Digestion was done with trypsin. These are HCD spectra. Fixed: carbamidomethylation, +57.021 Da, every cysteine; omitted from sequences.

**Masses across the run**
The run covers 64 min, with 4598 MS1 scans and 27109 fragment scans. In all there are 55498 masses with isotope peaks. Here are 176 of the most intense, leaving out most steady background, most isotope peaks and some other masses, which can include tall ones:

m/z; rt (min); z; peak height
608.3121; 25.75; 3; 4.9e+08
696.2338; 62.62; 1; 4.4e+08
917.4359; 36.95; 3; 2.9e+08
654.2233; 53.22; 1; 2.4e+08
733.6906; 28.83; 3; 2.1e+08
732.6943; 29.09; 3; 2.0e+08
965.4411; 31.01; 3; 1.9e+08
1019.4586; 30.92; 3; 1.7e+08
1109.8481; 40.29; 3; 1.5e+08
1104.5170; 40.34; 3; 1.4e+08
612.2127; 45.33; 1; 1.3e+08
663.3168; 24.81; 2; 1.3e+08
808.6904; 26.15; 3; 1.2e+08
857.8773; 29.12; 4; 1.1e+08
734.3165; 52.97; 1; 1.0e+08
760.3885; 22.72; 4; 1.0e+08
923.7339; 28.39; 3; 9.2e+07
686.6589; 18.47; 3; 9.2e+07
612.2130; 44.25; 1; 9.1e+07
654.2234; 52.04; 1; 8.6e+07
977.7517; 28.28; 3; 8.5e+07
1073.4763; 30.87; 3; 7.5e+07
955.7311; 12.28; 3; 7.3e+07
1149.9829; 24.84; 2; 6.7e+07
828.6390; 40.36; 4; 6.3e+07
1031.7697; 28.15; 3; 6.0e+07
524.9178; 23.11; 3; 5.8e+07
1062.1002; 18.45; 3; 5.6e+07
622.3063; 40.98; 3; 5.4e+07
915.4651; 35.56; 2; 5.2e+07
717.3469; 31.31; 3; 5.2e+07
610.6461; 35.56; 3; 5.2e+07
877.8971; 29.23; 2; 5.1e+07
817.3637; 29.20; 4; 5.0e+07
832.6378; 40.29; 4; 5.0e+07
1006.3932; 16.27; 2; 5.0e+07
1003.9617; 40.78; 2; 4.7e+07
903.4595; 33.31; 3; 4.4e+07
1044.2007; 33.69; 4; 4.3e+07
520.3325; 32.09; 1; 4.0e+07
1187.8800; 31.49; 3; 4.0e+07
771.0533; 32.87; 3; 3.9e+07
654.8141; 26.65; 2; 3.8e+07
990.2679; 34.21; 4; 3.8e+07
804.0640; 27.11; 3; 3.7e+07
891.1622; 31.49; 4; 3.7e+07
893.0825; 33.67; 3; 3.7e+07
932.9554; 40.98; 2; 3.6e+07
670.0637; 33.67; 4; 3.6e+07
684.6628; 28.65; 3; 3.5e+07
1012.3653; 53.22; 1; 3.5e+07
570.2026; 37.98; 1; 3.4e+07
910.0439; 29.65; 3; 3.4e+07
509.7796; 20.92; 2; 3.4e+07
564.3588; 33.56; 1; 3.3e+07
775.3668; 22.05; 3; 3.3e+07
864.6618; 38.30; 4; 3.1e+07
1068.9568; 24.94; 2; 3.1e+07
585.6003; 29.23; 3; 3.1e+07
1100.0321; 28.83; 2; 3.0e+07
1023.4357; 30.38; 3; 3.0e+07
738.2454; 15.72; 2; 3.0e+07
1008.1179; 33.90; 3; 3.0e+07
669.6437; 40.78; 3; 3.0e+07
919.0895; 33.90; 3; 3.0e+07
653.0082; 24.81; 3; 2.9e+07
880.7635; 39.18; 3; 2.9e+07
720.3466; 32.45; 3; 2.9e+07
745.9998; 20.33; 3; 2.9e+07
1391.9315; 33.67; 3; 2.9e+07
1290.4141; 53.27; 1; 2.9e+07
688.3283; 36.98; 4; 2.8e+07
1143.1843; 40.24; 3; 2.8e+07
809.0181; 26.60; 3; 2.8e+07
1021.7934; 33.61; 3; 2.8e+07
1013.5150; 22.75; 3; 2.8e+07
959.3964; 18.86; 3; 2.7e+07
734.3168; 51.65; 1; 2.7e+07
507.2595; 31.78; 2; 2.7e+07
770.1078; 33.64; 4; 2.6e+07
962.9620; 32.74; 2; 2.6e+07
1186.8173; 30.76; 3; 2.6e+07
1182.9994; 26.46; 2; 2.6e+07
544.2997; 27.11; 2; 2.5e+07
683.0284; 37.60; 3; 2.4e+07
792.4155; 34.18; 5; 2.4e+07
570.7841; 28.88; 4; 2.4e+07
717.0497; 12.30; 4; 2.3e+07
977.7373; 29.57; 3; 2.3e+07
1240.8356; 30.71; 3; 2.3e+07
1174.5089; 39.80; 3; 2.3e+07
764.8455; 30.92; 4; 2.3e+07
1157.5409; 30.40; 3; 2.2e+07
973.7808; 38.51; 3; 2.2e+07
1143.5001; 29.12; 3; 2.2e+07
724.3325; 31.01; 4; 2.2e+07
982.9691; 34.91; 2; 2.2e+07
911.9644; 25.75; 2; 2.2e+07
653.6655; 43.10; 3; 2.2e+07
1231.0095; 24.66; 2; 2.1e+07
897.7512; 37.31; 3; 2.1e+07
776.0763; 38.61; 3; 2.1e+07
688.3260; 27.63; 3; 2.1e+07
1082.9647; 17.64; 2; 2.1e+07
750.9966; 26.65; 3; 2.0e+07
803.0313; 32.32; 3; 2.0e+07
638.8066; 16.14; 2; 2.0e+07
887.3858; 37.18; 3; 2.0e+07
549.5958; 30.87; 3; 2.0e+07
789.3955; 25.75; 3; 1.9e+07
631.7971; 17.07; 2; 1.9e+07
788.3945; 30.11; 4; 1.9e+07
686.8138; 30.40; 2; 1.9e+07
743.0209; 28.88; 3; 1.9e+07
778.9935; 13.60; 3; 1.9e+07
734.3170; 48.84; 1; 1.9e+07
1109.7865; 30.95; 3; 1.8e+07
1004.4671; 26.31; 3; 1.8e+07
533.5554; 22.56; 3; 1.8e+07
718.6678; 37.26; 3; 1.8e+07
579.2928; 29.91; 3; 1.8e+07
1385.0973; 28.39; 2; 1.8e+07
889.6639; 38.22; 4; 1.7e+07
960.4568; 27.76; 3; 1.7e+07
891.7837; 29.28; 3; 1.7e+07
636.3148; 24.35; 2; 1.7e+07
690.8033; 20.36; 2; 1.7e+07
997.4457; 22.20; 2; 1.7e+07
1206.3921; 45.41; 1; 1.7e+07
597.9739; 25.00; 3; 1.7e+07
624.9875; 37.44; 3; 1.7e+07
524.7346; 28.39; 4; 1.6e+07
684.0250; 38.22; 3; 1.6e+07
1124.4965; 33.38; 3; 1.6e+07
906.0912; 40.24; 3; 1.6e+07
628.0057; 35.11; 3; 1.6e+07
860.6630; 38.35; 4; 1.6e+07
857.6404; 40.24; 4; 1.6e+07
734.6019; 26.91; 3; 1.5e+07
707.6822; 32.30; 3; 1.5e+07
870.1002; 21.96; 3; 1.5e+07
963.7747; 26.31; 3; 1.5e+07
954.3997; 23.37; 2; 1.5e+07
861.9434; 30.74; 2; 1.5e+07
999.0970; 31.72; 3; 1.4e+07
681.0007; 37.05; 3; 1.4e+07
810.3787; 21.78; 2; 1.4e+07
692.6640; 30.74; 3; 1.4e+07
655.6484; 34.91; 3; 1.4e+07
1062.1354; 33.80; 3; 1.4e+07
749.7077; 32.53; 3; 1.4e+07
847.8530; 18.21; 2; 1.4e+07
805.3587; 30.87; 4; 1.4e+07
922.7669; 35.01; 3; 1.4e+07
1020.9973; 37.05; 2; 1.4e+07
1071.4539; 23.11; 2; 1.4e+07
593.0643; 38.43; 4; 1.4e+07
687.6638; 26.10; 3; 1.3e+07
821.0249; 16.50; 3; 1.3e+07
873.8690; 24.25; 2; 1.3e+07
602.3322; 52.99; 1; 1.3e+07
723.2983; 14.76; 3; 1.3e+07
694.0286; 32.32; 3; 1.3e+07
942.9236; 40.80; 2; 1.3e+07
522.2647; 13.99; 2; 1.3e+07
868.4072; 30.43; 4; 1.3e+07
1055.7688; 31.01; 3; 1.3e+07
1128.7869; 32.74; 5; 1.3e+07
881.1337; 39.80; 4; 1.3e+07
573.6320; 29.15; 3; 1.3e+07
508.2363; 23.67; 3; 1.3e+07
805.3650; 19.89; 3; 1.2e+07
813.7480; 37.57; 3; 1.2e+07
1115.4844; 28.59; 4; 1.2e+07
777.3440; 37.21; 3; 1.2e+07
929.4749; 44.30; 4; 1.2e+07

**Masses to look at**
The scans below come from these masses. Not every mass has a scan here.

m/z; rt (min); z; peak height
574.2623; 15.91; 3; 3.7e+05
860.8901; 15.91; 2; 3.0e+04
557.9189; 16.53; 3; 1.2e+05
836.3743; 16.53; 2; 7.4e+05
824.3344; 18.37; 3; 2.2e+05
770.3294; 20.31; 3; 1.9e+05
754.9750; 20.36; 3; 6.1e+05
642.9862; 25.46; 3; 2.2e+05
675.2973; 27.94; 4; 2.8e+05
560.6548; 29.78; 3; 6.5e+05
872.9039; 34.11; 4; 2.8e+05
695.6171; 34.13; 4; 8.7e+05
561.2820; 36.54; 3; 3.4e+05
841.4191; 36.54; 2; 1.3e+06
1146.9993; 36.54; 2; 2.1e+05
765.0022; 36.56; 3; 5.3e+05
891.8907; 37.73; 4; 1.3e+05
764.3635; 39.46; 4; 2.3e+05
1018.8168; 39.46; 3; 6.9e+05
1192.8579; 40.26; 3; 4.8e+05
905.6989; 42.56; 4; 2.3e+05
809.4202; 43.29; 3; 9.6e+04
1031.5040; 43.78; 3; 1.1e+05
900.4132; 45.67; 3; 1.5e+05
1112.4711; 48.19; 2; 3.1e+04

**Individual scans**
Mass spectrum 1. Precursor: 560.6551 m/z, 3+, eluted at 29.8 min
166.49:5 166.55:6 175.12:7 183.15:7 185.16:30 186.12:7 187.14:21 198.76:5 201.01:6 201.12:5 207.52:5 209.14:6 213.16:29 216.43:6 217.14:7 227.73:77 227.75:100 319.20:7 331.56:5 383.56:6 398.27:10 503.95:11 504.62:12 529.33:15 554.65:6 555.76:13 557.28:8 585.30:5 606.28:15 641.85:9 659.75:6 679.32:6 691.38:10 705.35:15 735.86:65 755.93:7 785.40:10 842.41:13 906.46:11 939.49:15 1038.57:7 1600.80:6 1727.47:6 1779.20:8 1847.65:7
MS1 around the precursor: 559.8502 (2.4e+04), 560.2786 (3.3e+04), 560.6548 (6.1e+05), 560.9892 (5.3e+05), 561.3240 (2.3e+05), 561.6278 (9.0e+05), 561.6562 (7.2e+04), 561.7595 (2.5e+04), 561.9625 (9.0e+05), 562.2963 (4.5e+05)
Fragment matches: y3 +TAK = 319.20, y5 +PI = 529.33, y9 = 939.49, y10 +V = 1038.57, y11 2+ +M = 585.30, y12 2+ +I = 641.85, y13 2+ +V = 691.38, y14 3+ +K = 503.95, b4 = 398.27, y2-NH3 = 201.12, precursor-H2O 3+ = 554.65
Sequences that fit:
#1 GIKVIMVTGDHPITAK | fairly high

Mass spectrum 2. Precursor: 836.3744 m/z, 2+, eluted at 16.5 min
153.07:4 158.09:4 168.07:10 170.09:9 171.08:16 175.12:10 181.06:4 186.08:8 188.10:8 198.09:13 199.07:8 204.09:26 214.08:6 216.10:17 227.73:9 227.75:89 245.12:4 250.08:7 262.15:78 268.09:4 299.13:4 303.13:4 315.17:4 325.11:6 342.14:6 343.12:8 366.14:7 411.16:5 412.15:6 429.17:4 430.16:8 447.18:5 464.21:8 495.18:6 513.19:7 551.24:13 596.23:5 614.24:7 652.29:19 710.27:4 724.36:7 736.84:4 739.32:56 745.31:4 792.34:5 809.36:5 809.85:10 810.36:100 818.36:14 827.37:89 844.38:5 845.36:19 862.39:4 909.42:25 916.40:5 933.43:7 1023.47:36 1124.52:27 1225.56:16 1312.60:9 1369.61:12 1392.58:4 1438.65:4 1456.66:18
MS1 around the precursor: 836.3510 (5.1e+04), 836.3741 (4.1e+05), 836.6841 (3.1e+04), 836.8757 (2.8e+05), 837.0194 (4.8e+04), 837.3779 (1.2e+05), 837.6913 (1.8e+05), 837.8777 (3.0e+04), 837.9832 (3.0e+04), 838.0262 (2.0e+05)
Fragment matches: y1 +R = 175.12, y2 +S = 262.15, y4 +SD = 464.21, y5 +S = 551.24, y6 +T = 652.29, y7 +S = 739.32, y8 +A = 810.36, y9 +V = 909.42, y10 +N = 1023.47, y11 +T = 1124.52, y12 +T = 1225.56, y13 +S = 1312.60, y14 +G = 1369.61, y15 +S = 1456.66, b2 +QS = 216.10, b3 +S = 303.13, b5 +GS = 447.18, b9 = 862.39, b10 +A = 933.43, y1-NH3 = 158.09, y2-NH3 = 245.12, y8-H2O = 792.34, y15-H2O = 1438.65, b2-H2O = 198.09, b2-NH3 = 199.07, b4-H2O = 342.14, b4-NH3 = 343.12, b5-H2O = 429.17, b5-NH3 = 430.16, b8-H2O = 745.31, b9-H2O = 844.38, b9-NH3 = 845.36, b10-NH3 = 916.40, b15-H2O = 1392.58, a2 = 188.10, precursor-H2O 2+ = 827.37, TNV internal = 315.17
Sequences that fit:
#1 QSSGSTTNVASTSSDSR | high

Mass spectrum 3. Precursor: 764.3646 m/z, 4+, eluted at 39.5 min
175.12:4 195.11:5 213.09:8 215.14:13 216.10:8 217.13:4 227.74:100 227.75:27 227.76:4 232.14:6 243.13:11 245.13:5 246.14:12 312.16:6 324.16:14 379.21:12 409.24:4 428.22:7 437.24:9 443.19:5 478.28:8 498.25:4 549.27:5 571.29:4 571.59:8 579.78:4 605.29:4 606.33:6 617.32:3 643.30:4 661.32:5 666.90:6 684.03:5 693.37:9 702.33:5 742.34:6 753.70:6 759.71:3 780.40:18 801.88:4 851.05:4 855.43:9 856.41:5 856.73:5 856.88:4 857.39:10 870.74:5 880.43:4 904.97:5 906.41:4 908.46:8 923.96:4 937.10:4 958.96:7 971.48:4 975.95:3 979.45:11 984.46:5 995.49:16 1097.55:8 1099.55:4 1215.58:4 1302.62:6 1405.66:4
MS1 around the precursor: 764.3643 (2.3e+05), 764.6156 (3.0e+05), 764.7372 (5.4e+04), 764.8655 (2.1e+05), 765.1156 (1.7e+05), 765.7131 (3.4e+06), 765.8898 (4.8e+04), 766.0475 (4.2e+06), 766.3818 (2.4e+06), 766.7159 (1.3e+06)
Fragment matches: y2 +VQ = 246.14, y19 2+ = 979.45, b2 +IE = 243.13, b6 = 661.32, b8 +PP = 855.43, b9 +E = 984.46, b10 +L = 1097.55, y4-NH3 = 428.22, y7-NH3 = 742.34, b6-H2O = 643.30, b18-H2O 2+ = 995.49, a2 = 215.14, GSA internal = 216.10, PDV internal = 312.16, PPE internal = 324.16, PPEL internal = 437.24, PDVM internal = 443.19, PDVMK internal = 571.29
Sequences that fit:
#1 IEPFSSPPELPDVMKPQDSGGSANEQAVQ | low

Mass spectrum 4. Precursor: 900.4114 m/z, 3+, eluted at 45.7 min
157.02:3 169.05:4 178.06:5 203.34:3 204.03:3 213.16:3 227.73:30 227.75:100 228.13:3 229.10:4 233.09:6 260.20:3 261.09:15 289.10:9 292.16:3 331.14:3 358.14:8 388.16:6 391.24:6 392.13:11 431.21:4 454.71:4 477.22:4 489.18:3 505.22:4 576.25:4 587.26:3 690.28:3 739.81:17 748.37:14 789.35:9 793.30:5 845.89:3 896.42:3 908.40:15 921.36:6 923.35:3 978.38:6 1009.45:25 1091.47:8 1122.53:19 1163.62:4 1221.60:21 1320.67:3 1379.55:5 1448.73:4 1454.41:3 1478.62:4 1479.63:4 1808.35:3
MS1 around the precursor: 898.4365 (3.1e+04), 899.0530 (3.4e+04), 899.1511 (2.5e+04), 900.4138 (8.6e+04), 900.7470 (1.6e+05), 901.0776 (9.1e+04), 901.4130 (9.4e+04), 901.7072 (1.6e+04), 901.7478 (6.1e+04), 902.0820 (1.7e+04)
Fragment matches: y2 +LK = 260.20, y3 +M = 391.24, y6 +PME = 748.37, y7 +C = 908.40, y7 2+ = 454.71, y8 +T = 1009.45, y9 +I = 1122.53, y10 +V = 1221.60, y11 +V = 1320.67, y12 +Q = 1448.73, b2 +ME = 261.09, b3 +M = 392.13, b5 +LA = 576.25, b7 +GC = 793.30, b9 +GA = 921.36, b10 +G = 978.38, b11 +I = 1091.47, b13 +CQ = 1379.55, b14 +V = 1478.62, a2 = 233.09, VI internal = 213.16, QV internal = 228.13, PM internal = 229.10, CQ internal = 289.10, GIC internal = 331.14, PME internal = 358.14, CQV internal = 388.16, PMEM internal = 489.18, b14 13C = 1479.63
Sequences that fit:
#1 MEMLAGCGAGICQVVITCPMEMLK | high

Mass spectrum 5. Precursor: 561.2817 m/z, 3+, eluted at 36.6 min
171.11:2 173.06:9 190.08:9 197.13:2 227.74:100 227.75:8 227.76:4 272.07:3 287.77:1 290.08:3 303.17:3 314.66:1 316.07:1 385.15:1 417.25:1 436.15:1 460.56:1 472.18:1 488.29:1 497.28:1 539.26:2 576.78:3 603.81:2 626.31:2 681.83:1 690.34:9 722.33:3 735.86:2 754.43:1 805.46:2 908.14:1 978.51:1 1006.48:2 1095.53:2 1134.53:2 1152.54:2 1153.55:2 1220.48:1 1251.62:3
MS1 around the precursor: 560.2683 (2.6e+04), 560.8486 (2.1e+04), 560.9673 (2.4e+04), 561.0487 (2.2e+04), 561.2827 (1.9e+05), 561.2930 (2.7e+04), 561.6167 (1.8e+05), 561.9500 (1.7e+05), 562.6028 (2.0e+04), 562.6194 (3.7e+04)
Fragment matches: y2 +GN = 190.08, y3 +I = 303.17, b2 +EC = 290.08, b10 = 1095.53, b11 +G = 1152.54, b11 2+ = 576.78, b12 +V = 1251.62, b12 2+ = 626.31, b13 2+ +Q = 690.34, y2-NH3 = 173.06, b2-H2O = 272.07, b3-H2O = 385.15, b4-H2O = 472.18, b6-H2O = 722.33, b9-H2O = 1006.48, b10-H2O 2+ = 539.26, b11-H2O = 1134.53, b13-NH3 2+ = 681.83, b11 13C = 1153.55
Sequences that fit:
#1 ECISIHVGQAGVQIGN | fairly high

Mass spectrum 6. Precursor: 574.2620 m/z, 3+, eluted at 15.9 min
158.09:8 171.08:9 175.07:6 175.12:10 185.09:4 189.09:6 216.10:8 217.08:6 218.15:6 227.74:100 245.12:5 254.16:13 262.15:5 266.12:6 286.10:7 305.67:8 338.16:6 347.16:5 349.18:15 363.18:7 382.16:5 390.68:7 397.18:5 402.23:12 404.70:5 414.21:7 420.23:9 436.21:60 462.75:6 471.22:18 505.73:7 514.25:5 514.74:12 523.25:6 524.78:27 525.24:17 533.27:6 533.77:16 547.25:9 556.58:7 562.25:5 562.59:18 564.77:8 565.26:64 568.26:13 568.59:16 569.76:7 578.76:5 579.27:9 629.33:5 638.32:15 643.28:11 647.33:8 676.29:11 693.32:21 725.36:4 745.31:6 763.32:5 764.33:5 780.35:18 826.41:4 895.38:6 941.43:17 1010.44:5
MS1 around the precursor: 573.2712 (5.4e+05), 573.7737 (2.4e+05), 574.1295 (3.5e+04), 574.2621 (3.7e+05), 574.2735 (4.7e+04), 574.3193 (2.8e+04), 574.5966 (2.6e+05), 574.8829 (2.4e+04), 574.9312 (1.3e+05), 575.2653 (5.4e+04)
Fragment matches: y1 +R = 175.12, y2 +S = 262.15, y3 +S = 349.18, y4 +S = 436.21, y5 +E = 565.26, y6 +Q = 693.32, y6 2+ = 347.16, y7 +S = 780.35, y7 2+ = 390.68, y8 +D = 895.38, b4 = 397.18, b5 +Q = 525.24, b6 +I = 638.32, b7 +S = 725.36, b7 2+ = 363.18, b8 +T = 826.41, b9 +D = 941.43, b9 2+ = 471.22, b10 2+ +S = 514.74, b11 2+ +Q = 578.76, b12 2+ +E = 643.28, y1-NH3 = 158.09, y2-NH3 = 245.12, y5-H2O = 547.25, y6-NH3 = 676.29, y6-H2O 2+ = 338.16, y7-NH3 = 763.32, y7-NH3 2+ = 382.16, b8-H2O 2+ = 404.70, b10-H2O = 1010.44, b10-H2O 2+ = 505.73, b11-H2O 2+ = 569.76, precursor-H2O 3+ = 568.26, precursor-NH3 3+ = 568.59, ST-H2O internal = 171.08, SS internal = 175.07, ST internal = 189.09, SQ internal = 216.10, TD internal = 217.08, HQ internal = 266.12
Sequences that fit:
#1 TGTHQISTDSQESSSR | high

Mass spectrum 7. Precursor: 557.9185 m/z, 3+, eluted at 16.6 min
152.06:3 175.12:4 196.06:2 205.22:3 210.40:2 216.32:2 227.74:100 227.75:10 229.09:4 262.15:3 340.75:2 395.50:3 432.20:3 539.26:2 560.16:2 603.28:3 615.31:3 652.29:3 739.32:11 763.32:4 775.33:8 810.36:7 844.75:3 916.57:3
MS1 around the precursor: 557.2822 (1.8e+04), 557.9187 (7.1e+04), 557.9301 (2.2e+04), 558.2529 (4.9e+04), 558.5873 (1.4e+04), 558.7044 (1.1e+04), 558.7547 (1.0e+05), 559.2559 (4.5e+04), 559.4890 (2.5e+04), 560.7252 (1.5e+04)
The same neutral mass as scan 2, at another charge and at about the same time. Shared peaks include scan 2's y1, y2, y6, y7 and y8.
Fragment matches: y1 +R = 175.12, y2 +S = 262.15, y6 = 652.29, y7 +S = 739.32, y8 +A = 810.36, b8 = 763.32
Sequences that fit:
#1 QSSGSTTNVASTSSDSR | fairly high

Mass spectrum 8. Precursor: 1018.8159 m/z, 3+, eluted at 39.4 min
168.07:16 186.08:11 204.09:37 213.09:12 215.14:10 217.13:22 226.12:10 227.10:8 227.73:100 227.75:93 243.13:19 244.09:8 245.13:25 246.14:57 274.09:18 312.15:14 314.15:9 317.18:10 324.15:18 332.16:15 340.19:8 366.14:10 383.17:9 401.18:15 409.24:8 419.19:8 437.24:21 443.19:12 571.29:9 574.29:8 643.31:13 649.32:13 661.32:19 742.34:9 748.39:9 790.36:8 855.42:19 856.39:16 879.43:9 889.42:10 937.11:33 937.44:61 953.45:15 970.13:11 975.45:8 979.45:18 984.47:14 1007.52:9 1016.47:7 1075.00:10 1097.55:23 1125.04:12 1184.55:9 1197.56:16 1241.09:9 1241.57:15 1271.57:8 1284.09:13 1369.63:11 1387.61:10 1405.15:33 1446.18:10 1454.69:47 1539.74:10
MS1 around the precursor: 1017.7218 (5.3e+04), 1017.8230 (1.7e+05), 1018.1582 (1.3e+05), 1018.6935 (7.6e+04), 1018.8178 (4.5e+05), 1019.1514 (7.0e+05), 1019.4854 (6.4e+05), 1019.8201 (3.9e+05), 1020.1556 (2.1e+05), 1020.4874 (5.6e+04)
Fragment matches: y2 +VQ = 246.14, y3 +A = 317.18, y14 = 1387.61, y19 2+ = 979.45, y23 2+ = 1197.56, b2 +IE = 243.13, b3 +P = 340.19, b5 +FS = 574.29, b6 +S = 661.32, b8 +PP = 855.42, b9 +E = 984.47, b10 +L = 1097.55, b14 = 1539.74, b24 2+ = 1241.09, b26 2+ +EQ = 1369.63, b27 2+ +A = 1405.15, b28 2+ +V = 1454.69, y7-NH3 = 742.34, b6-H2O = 643.31, b28-NH3 2+ = 1446.18, a2 = 215.14, PDV internal = 312.15, PFS-H2O internal = 314.15, PPE internal = 324.15, PFS internal = 332.16, PFSS internal = 419.19, PPEL internal = 437.24, PDVM internal = 443.19, PDVMK internal = 571.29, PPELPD internal = 649.32
Sequences that fit:
#1 IEPFSSPPELPDVMKPQDSGGSANEQAVQ | fairly high

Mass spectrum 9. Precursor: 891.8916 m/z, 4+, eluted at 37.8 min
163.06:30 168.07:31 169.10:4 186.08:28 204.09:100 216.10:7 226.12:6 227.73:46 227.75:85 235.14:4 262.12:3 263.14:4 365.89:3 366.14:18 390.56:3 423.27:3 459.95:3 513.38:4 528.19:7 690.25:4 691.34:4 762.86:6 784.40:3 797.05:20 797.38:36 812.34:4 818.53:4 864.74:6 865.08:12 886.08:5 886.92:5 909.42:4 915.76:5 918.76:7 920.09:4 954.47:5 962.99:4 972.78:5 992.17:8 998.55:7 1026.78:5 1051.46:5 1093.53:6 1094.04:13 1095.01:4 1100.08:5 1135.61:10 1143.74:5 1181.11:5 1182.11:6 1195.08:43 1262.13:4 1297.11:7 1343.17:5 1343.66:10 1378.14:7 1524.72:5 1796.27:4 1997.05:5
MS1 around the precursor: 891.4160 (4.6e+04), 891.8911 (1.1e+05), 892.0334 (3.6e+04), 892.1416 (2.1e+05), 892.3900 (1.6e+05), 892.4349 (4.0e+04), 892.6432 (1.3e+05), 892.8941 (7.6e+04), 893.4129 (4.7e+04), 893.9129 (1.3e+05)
Fragment matches: none
Sequences that fit: no peptide assigned

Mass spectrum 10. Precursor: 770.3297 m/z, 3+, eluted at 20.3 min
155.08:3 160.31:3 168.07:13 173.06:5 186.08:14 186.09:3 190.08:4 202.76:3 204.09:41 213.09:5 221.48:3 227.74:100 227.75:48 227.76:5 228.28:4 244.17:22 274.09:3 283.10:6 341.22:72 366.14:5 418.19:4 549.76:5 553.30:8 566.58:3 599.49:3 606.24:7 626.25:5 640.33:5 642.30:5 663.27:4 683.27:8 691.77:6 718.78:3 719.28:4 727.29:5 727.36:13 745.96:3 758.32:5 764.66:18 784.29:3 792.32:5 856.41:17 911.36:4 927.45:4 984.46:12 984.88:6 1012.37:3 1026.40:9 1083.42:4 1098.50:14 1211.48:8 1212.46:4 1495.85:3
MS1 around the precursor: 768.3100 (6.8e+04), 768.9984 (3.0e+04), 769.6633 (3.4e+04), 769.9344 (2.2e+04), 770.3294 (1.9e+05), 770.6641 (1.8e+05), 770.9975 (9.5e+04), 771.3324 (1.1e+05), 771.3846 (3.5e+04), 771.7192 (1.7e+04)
Fragment matches: y2 +PK = 244.17, y3 +P = 341.22, y5 +PD = 553.30, y6 +S = 640.33, y7 +S = 727.36, y8 +E = 856.41, y9 +A = 927.45, y10 +G = 984.46, y11 +N = 1098.50, y11 2+ = 549.76, y13 2+ +GQ = 642.30, b6 = 626.25, b7 +G = 683.27, b9 +PM = 911.36, b10 +D = 1026.40, b11 +G = 1083.42, b12 +Q = 1211.48, b12 2+ = 606.24, b13 2+ +N = 663.27, b14 2+ +G = 691.77, b15 2+ +A = 727.29, b20 2+ = 984.88, b15-NH3 2+ = 718.78, precursor-NH3 3+ = 764.66, GP internal = 155.08, DG internal = 173.06, GQ internal = 186.09, PD internal = 213.09, b15-NH3 2+ 13C = 719.28
Sequences that fit:
#1 ASSEHNGPMDGQNGAESSPDPPK | high

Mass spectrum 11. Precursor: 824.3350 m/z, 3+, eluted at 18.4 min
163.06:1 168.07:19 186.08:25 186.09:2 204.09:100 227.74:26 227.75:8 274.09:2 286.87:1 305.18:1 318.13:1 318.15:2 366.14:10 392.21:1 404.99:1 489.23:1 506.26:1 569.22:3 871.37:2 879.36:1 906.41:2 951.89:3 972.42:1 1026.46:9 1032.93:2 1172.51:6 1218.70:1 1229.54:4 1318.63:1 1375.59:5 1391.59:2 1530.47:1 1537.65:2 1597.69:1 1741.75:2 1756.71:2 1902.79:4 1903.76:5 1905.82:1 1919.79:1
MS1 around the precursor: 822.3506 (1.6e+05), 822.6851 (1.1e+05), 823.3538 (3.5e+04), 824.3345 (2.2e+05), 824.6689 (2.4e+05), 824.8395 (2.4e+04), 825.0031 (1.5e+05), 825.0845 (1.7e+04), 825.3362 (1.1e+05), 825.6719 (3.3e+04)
Fragment matches: y3 +SAK = 305.18, y4 +S = 392.21, y5 +N = 506.26, y6 2+ +E = 318.15, b3 +TSE = 318.13, y5-NH3 = 489.23, HexNAc-2H2O = 168.07, HexNAc-H2O = 186.08, HexNAc = 204.09, HexHexNAc = 366.14, Y1 = 1026.46, Y1+Fuc = 1172.51, Y2 = 1229.54, Y2+Fuc = 1375.59, Y3 = 1391.59
Sequences that fit:
#1 TSEN[+1647.6132]SSAK | fairly high

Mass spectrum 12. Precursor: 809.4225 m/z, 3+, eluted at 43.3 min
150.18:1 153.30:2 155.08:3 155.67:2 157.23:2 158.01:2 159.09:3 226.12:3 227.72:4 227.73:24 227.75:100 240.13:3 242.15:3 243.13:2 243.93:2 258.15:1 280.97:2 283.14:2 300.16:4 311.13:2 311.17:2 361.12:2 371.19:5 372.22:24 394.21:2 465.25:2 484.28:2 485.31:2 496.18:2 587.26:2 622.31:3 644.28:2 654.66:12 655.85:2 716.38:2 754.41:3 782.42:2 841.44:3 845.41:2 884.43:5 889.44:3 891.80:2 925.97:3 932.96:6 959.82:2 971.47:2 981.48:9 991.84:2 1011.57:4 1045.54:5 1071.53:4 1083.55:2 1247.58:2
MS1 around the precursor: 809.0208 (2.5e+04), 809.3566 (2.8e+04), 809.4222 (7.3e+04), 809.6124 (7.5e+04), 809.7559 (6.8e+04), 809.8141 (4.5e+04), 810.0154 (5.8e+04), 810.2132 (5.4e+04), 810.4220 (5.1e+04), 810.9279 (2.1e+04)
Fragment matches: y3 +PQK = 372.22, y4 +I = 485.31, y6 +CA = 716.38, y7 +E = 845.41, y9 +TV = 1045.54, b2 +IQ = 242.15, b3 +E = 371.19, b4 +I = 484.28, b7 +IED = 841.44, b9 +LE = 1083.55, y2-NH3 = 258.15
Sequences that fit:
#1 IQEIIEDLEAQVTVECAIPQK | high

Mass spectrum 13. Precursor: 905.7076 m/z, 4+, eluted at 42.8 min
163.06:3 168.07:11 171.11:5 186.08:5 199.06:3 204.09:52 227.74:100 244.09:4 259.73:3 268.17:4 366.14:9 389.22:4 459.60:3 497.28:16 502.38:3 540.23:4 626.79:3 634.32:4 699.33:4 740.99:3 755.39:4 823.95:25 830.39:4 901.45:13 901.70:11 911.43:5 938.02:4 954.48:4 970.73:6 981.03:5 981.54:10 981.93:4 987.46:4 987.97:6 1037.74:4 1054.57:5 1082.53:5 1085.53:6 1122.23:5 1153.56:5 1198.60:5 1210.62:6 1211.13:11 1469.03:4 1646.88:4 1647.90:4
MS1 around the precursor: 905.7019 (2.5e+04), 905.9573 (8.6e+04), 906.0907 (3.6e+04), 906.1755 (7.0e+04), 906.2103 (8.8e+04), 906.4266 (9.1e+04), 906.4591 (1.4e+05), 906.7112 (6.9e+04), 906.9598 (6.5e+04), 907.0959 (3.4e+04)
Fragment matches: y8 = 954.48, y9 +Q = 1082.53, y15 = 1646.88, y15 2+ = 823.95, y18 2+ +SNI = 981.03, y19 2+ +F = 1054.57, b2 +GL = 171.11, b17 2+ = 830.39, b20 2+ +SNI = 987.46, precursor-NH3 4+ = 901.45, precursor-NH3 4+ 13C = 901.70, y18 2+ 13C = 981.54
Sequences that fit:
#1 GLSDQATASHSVAGTEFSNIPGLLAIQHELQQGSR | low

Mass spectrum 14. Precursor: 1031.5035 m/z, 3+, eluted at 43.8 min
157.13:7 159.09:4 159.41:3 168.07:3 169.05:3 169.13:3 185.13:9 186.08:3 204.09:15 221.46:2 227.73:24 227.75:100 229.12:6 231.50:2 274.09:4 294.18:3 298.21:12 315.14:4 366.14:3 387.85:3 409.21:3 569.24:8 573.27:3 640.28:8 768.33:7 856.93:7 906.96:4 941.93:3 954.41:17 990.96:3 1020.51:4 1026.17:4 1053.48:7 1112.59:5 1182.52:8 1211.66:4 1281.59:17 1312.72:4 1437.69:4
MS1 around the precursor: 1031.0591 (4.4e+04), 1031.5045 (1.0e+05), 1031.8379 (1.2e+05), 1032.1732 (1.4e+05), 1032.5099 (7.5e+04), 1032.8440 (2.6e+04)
Fragment matches: y2 +FK = 294.18, y3 +D = 409.21, y4 +C = 569.24, y5 +A = 640.28, y6 +Q = 768.33, y7 +W = 954.41, y8 +V = 1053.48, y9 +E = 1182.52, y10 +V = 1281.59, y12 +GV = 1437.69, y18 2+ = 990.96, b2 +AI = 185.13, b3 +L = 298.21, b11 = 1112.59, b12 +V = 1211.66, b13 +T = 1312.72, a2 = 157.13, immonium W = 159.09
Sequences that fit:
#1 AILLSSDGQNLVTGGDNGVVEVWQACDFK | high

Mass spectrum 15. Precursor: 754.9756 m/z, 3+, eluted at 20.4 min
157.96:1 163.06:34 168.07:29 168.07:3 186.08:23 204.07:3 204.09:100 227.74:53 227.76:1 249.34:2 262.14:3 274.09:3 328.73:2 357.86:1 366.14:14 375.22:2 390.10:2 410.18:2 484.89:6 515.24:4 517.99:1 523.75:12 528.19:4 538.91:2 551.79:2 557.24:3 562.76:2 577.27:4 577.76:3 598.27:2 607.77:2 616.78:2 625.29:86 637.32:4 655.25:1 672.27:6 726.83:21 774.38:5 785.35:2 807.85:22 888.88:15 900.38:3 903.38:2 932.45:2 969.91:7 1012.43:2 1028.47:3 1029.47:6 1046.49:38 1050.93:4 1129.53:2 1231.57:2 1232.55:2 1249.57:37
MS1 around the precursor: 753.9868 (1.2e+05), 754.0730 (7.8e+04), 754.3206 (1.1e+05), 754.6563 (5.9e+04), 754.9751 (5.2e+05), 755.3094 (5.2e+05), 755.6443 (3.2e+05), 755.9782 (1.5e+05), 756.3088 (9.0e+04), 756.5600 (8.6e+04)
Fragment matches: y2 +DK = 262.14, y3 +I = 375.22, y5 +FD = 637.32, y6 +H = 774.38, y8 +GT = 932.45, b4 = 410.18, b5 +F = 557.24, b6 +D = 672.27, b7 +I = 785.35, b8 +D = 900.38, b6-NH3 = 655.25, HexNAc-2H2O = 168.07, HexNAc-H2O = 186.08, HexNAc = 204.09, HexHexNAc = 366.14, Y2 3+ = 484.89, Y0 2+ = 523.75, Hex2HexNAc = 528.19, Y3 3+ = 538.91, Y1 2+ = 625.29, Y2 2+ = 726.83, Y3 2+ = 807.85, Y4 2+ = 888.88, Y5 2+ = 969.91, Y0 = 1046.49, Y1 = 1249.57
Sequences that fit:
#1 N[+1216.4229]GTHFDIDK | fairly high

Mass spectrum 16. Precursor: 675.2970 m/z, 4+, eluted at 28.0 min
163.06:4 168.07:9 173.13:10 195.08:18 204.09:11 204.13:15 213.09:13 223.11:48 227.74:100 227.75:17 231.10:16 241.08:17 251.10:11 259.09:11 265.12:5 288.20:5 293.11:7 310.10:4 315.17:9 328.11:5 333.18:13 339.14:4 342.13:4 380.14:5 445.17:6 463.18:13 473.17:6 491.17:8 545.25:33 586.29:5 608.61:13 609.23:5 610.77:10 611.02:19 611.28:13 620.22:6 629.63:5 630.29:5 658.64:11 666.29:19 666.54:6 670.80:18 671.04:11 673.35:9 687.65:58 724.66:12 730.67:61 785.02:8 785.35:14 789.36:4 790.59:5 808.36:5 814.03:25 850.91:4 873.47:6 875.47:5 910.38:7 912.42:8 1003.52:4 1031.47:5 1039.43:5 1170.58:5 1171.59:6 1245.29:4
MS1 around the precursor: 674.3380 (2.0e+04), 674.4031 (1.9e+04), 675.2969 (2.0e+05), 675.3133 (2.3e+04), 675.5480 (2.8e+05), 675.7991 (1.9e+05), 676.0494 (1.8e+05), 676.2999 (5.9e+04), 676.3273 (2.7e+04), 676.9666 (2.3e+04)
Fragment matches: y2 +GK = 204.13, y3 +E = 333.18, y5 +PD = 545.25, y6 +K = 673.35, y8 +SL = 873.47, y15 2+ = 850.91, y17 3+ +GE = 629.63, y18 3+ +S = 658.64, y19 3+ +S = 687.65, y20 3+ +E = 730.67, y21 3+ +Y = 785.02, y22 3+ +S = 814.03, y22 4+ = 610.77, b2 +EE = 259.09, y3-H2O = 315.17, b2-H2O = 241.08, b3-H2O = 328.11, b4-H2O = 491.17, b5-H2O = 620.22, a2 = 231.10, precursor-H2O 4+ = 670.80, precursor-NH3 4+ = 671.04, PD internal = 213.09, SY-CO internal = 223.11, SY internal = 251.10, YE-CO internal = 265.12, YE internal = 293.11, PDE internal = 342.13, ESY internal = 380.14, y22 4+ 13C = 611.02, y22 4+ 13C2 = 611.28, y21 3+ 13C = 785.35
Sequences that fit:
#1 EESYESSGEHESLTMESLKPDEGK | high

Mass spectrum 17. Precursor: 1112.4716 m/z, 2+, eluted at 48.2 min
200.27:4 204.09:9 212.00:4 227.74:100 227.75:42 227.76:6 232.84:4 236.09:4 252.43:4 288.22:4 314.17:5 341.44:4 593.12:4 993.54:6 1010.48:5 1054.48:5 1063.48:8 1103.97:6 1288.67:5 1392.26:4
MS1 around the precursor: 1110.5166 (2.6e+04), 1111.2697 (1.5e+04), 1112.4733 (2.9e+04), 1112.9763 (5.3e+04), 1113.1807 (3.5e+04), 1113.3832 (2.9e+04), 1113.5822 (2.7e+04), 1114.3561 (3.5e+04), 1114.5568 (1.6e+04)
Fragment matches: y10 = 1063.48, precursor-NH3 2+ = 1103.97
Sequences that fit:
#1 CHCSPGYVAEPGPPHCAAKE | low

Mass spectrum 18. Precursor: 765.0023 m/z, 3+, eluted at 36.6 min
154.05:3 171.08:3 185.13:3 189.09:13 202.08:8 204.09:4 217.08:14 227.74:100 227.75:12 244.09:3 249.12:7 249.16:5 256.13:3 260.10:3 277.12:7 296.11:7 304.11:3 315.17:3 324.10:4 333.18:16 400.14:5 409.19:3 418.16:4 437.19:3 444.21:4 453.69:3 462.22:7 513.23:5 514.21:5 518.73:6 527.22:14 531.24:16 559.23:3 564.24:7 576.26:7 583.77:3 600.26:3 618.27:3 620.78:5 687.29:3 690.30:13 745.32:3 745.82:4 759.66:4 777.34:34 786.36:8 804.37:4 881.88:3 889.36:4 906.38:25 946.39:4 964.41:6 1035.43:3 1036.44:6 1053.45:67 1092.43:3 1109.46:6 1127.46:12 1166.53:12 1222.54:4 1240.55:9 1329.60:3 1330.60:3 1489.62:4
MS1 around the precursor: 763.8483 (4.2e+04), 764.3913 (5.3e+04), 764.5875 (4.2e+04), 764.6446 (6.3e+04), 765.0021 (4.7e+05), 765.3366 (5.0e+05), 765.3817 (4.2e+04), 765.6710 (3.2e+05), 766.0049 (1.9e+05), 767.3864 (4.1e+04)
Fragment matches: y3 +GEK = 333.18, y4 +E = 462.22, y5 +N = 576.26, y6 +N = 690.30, y7 +S = 777.34, y8 +E = 906.38, y8 2+ = 453.69, y9 +F = 1053.45, y9 2+ = 527.22, y10 +I = 1166.53, y10 2+ = 583.77, y11 +Y = 1329.60, y12 +C = 1489.62, y12 2+ = 745.32, y15 2+ +SSV = 881.88, b2 +SE = 217.08, b3 +S = 304.11, b4 +N = 418.16, b5 +L = 531.24, b6 +S = 618.27, b8 +SV = 804.37, b9 +C = 964.41, b10 +Y = 1127.46, b11 +I = 1240.55, y3-H2O = 315.17, y4-H2O = 444.21, y5-NH3 = 559.23, y8-NH3 = 889.36, y9-H2O = 1035.43, b4-H2O = 400.14, b5-H2O = 513.23, b5-NH3 = 514.21, b6-H2O = 600.26, b7-H2O = 687.29, b8-H2O = 786.36, b9-H2O = 946.39, b10-H2O = 1109.46, b11-H2O = 1222.54, a2 = 189.09, SN internal = 202.08, NE internal = 244.09, FE-CO internal = 249.12, VC internal = 260.10, FE internal = 277.12, CY-CO internal = 296.11, CY internal = 324.10, CYI internal = 437.19, y12 2+ 13C = 745.82, y11 13C = 1330.60
Sequences that fit:
#1 SESNLSSVCYIFESNNEGEK | high

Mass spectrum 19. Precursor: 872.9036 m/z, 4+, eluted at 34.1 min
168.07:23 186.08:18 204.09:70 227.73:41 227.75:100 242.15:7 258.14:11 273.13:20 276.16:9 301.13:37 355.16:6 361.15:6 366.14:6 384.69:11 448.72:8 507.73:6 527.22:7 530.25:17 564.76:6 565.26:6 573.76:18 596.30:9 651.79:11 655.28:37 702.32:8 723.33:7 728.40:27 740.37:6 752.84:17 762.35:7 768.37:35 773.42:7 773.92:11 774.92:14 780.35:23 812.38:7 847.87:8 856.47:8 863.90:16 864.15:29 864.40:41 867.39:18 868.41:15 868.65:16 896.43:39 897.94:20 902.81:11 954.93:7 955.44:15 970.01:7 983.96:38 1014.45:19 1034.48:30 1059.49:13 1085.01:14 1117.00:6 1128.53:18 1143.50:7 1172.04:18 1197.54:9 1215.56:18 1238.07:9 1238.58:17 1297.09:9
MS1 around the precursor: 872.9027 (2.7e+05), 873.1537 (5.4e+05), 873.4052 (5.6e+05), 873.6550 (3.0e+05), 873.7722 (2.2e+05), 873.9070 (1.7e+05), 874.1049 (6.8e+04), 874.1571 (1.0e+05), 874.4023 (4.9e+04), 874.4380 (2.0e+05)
Fragment matches: y2 +EK = 276.16, y6 = 723.33, y7 +G = 780.35, y8 +S = 867.39, y9 +F = 1014.45, y9 2+ = 507.73, y10 +E = 1143.50, y16 2+ = 897.94, y17 2+ +D = 955.44, y18 2+ +G = 983.96, y19 2+ +T = 1034.48, y20 2+ +T = 1085.01, y21 2+ +S = 1128.53, y22 2+ +S = 1172.04, y23 2+ +S = 1215.56, y24 2+ +Y = 1297.09, b2 +HY = 301.13, b4 +PE = 527.22, b6 +AG = 655.28, b7 +I = 768.37, b7 2+ = 384.69, b8 +Q = 896.43, b8 2+ = 448.72, b9 +Y = 1059.49, b9 2+ = 530.25, b10 2+ +S = 573.76, b16 2+ = 847.87, b21 2+ = 1117.00, b23 2+ +IE = 1238.07, y2-H2O = 258.14, y7-H2O = 762.35, y11-H2O = 1238.58, b10-H2O 2+ = 564.76, b12-H2O 2+ = 651.79, b13-H2O 2+ = 702.32, b14-H2O 2+ = 752.84, a2 = 273.13, a7 = 740.37, precursor-H2O 4+ = 868.41, precursor-NH3 4+ = 868.65, IQ internal = 242.15, PEAG internal = 355.16, CSL internal = 361.15, PEAGIQ internal = 596.30, b10-H2O 2+ 13C = 565.26
Sequences that fit:
#1 HYPEAGIQYSSSTTGDGRPLDIEFSGSCSLEK | high

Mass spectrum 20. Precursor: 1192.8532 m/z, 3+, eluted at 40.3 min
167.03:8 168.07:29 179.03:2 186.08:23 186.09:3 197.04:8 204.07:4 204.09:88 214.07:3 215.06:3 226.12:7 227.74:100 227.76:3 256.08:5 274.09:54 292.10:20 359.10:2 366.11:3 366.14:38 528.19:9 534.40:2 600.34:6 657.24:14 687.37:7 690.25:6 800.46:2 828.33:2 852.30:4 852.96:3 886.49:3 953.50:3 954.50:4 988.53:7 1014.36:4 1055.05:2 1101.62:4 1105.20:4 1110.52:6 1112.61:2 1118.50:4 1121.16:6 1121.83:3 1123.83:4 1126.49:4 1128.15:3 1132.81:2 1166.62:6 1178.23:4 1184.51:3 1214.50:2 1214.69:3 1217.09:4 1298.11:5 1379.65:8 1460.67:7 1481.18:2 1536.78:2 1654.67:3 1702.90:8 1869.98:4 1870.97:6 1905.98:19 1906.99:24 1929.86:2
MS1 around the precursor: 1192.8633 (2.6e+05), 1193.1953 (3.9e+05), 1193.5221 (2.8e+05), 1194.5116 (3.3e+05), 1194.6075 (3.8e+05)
Fragment matches: y6 = 600.34, y7 +S = 687.37, y8 +L = 800.46, y10 +ST = 988.53, y11 +L = 1101.62, b3-NH3 = 359.10, HexNAc-2H2O = 168.07, HexNAc-H2O = 186.08, HexNAc = 204.09, NeuAc-H2O = 274.09, NeuAc = 292.10, HexHexNAc = 366.14, Hex2HexNAc = 528.19, HexHexNAcNeuAc = 657.24, Y1 2+ = 953.50, Y2 2+ = 1055.05, Y4 2+ = 1217.09, Y5 2+ = 1298.11, Y0 = 1702.90, Y1 = 1905.98, Y1 13C = 1906.99
Sequences that fit:
#1 N[+1872.6505]CTLLLSTLSPELGGK at M+1 | fairly high

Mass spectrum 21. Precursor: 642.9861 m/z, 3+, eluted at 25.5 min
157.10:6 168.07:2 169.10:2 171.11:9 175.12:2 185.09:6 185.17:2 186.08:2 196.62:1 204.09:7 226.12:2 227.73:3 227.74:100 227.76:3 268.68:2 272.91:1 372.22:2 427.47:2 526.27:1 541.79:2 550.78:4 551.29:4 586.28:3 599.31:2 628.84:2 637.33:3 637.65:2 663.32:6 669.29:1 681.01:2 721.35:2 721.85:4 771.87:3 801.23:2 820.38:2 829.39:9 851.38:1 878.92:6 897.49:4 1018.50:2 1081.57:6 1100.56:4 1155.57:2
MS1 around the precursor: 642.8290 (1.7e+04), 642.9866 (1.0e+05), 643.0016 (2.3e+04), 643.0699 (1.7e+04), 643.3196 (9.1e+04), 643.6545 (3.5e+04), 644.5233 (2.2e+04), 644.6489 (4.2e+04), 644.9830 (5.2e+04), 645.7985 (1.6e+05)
Fragment matches: y1 +R = 175.12, y6 = 663.32, y9 +NQI = 1018.50, y10 +H = 1155.57, y13 2+ +GTQ = 721.35, y14 2+ +T = 771.87, y15 2+ +D = 829.39, y16 2+ +V = 878.92, y16 3+ = 586.28, b2 +VA = 171.11, b16 2+ = 820.38
Sequences that fit:
#1 VAVDTGTQHNQISAGCLR | high

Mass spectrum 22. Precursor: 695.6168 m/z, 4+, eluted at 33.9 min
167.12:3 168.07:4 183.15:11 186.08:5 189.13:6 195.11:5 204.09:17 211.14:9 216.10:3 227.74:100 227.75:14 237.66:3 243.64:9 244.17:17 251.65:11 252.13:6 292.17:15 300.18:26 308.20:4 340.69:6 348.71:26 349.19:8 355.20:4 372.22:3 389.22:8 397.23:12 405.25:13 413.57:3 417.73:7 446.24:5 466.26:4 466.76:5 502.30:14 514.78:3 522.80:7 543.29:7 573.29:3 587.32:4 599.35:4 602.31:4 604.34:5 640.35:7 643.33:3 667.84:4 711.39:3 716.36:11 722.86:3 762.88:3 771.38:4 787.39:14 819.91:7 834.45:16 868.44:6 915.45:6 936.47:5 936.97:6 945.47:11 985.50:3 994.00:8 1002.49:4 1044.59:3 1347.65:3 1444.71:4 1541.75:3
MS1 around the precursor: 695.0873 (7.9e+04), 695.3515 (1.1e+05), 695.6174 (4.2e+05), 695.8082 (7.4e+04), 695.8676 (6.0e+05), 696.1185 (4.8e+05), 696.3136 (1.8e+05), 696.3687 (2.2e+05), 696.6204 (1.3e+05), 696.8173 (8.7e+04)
Fragment matches: y2 +PK = 244.17, y3 +Q = 372.22, y5 +TE = 602.31, y6 +N = 716.36, y7 +A = 787.39, y8 +Q = 915.45, y9 +S = 1002.49, y12 +PTF = 1347.65, y13 +P = 1444.71, y13 2+ = 722.86, y14 +P = 1541.75, y14 2+ = 771.38, y15 2+ +P = 819.91, y16 2+ +P = 868.44, y18 2+ +PG = 945.47, y19 2+ +P = 994.00, b2 +PI = 211.14, b3 +P = 308.20, b4 +P = 405.25, b5 +P = 502.30, b6 +P = 599.35, b11 = 1044.59, y3-NH3 = 355.20, y14-NH3 2+ = 762.88, y18-H2O 2+ = 936.47, a2 = 183.15, PPG internal = 252.13, PPP internal = 292.17, PPPG internal = 349.19, PPPP internal = 389.22, PPPPG internal = 446.24, PPPPPG internal = 543.29, PPPPPT internal = 587.32, y18-H2O 2+ 13C = 936.97
Sequences that fit:
#1 PIPPPPPPPPGPPPPPTFSQANTEQPK | high

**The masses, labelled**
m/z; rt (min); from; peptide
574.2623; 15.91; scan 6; TGTHQISTDSQESSSR
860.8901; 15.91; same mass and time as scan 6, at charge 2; TGTHQISTDSQESSSR
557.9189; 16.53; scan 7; QSSGSTTNVASTSSDSR
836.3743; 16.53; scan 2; QSSGSTTNVASTSSDSR
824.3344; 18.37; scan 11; TSEN[+1647.6132]SSAK
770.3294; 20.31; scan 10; ASSEHNGPMDGQNGAESSPDPPK
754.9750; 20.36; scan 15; N[+1216.4229]GTHFDIDK
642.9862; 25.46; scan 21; VAVDTGTQHNQISAGCLR
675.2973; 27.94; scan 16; EESYESSGEHESLTMESLKPDEGK
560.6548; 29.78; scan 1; GIKVIMVTGDHPITAK
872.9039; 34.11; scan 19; HYPEAGIQYSSSTTGDGRPLDIEFSGSCSLEK
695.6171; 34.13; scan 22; PIPPPPPPPPGPPPPPTFSQANTEQPK
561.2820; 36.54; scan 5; ECISIHVGQAGVQIGN
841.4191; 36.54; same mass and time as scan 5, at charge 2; ECISIHVGQAGVQIGN
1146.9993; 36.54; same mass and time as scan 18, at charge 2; SESNLSSVCYIFESNNEGEK
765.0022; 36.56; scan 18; SESNLSSVCYIFESNNEGEK
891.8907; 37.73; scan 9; unknown
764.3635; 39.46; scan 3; IEPFSSPPELPDVMKPQDSGGSANEQAVQ (uncertain)
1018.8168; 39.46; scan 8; IEPFSSPPELPDVMKPQDSGGSANEQAVQ
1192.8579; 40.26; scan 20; N[+1872.6505]CTLLLSTLSPELGGK at M+1
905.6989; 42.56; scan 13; GLSDQATASHSVAGTEFSNIPGLLAIQHELQQGSR (uncertain)
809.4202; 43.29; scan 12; IQEIIEDLEAQVTVECAIPQK
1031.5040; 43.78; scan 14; AILLSSDGQNLVTGGDNGVVEVWQACDFK
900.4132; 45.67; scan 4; MEMLAGCGAGICQVVITCPMEMLK
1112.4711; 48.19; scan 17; CHCSPGYVAEPGPPHCAAKE (only a guess)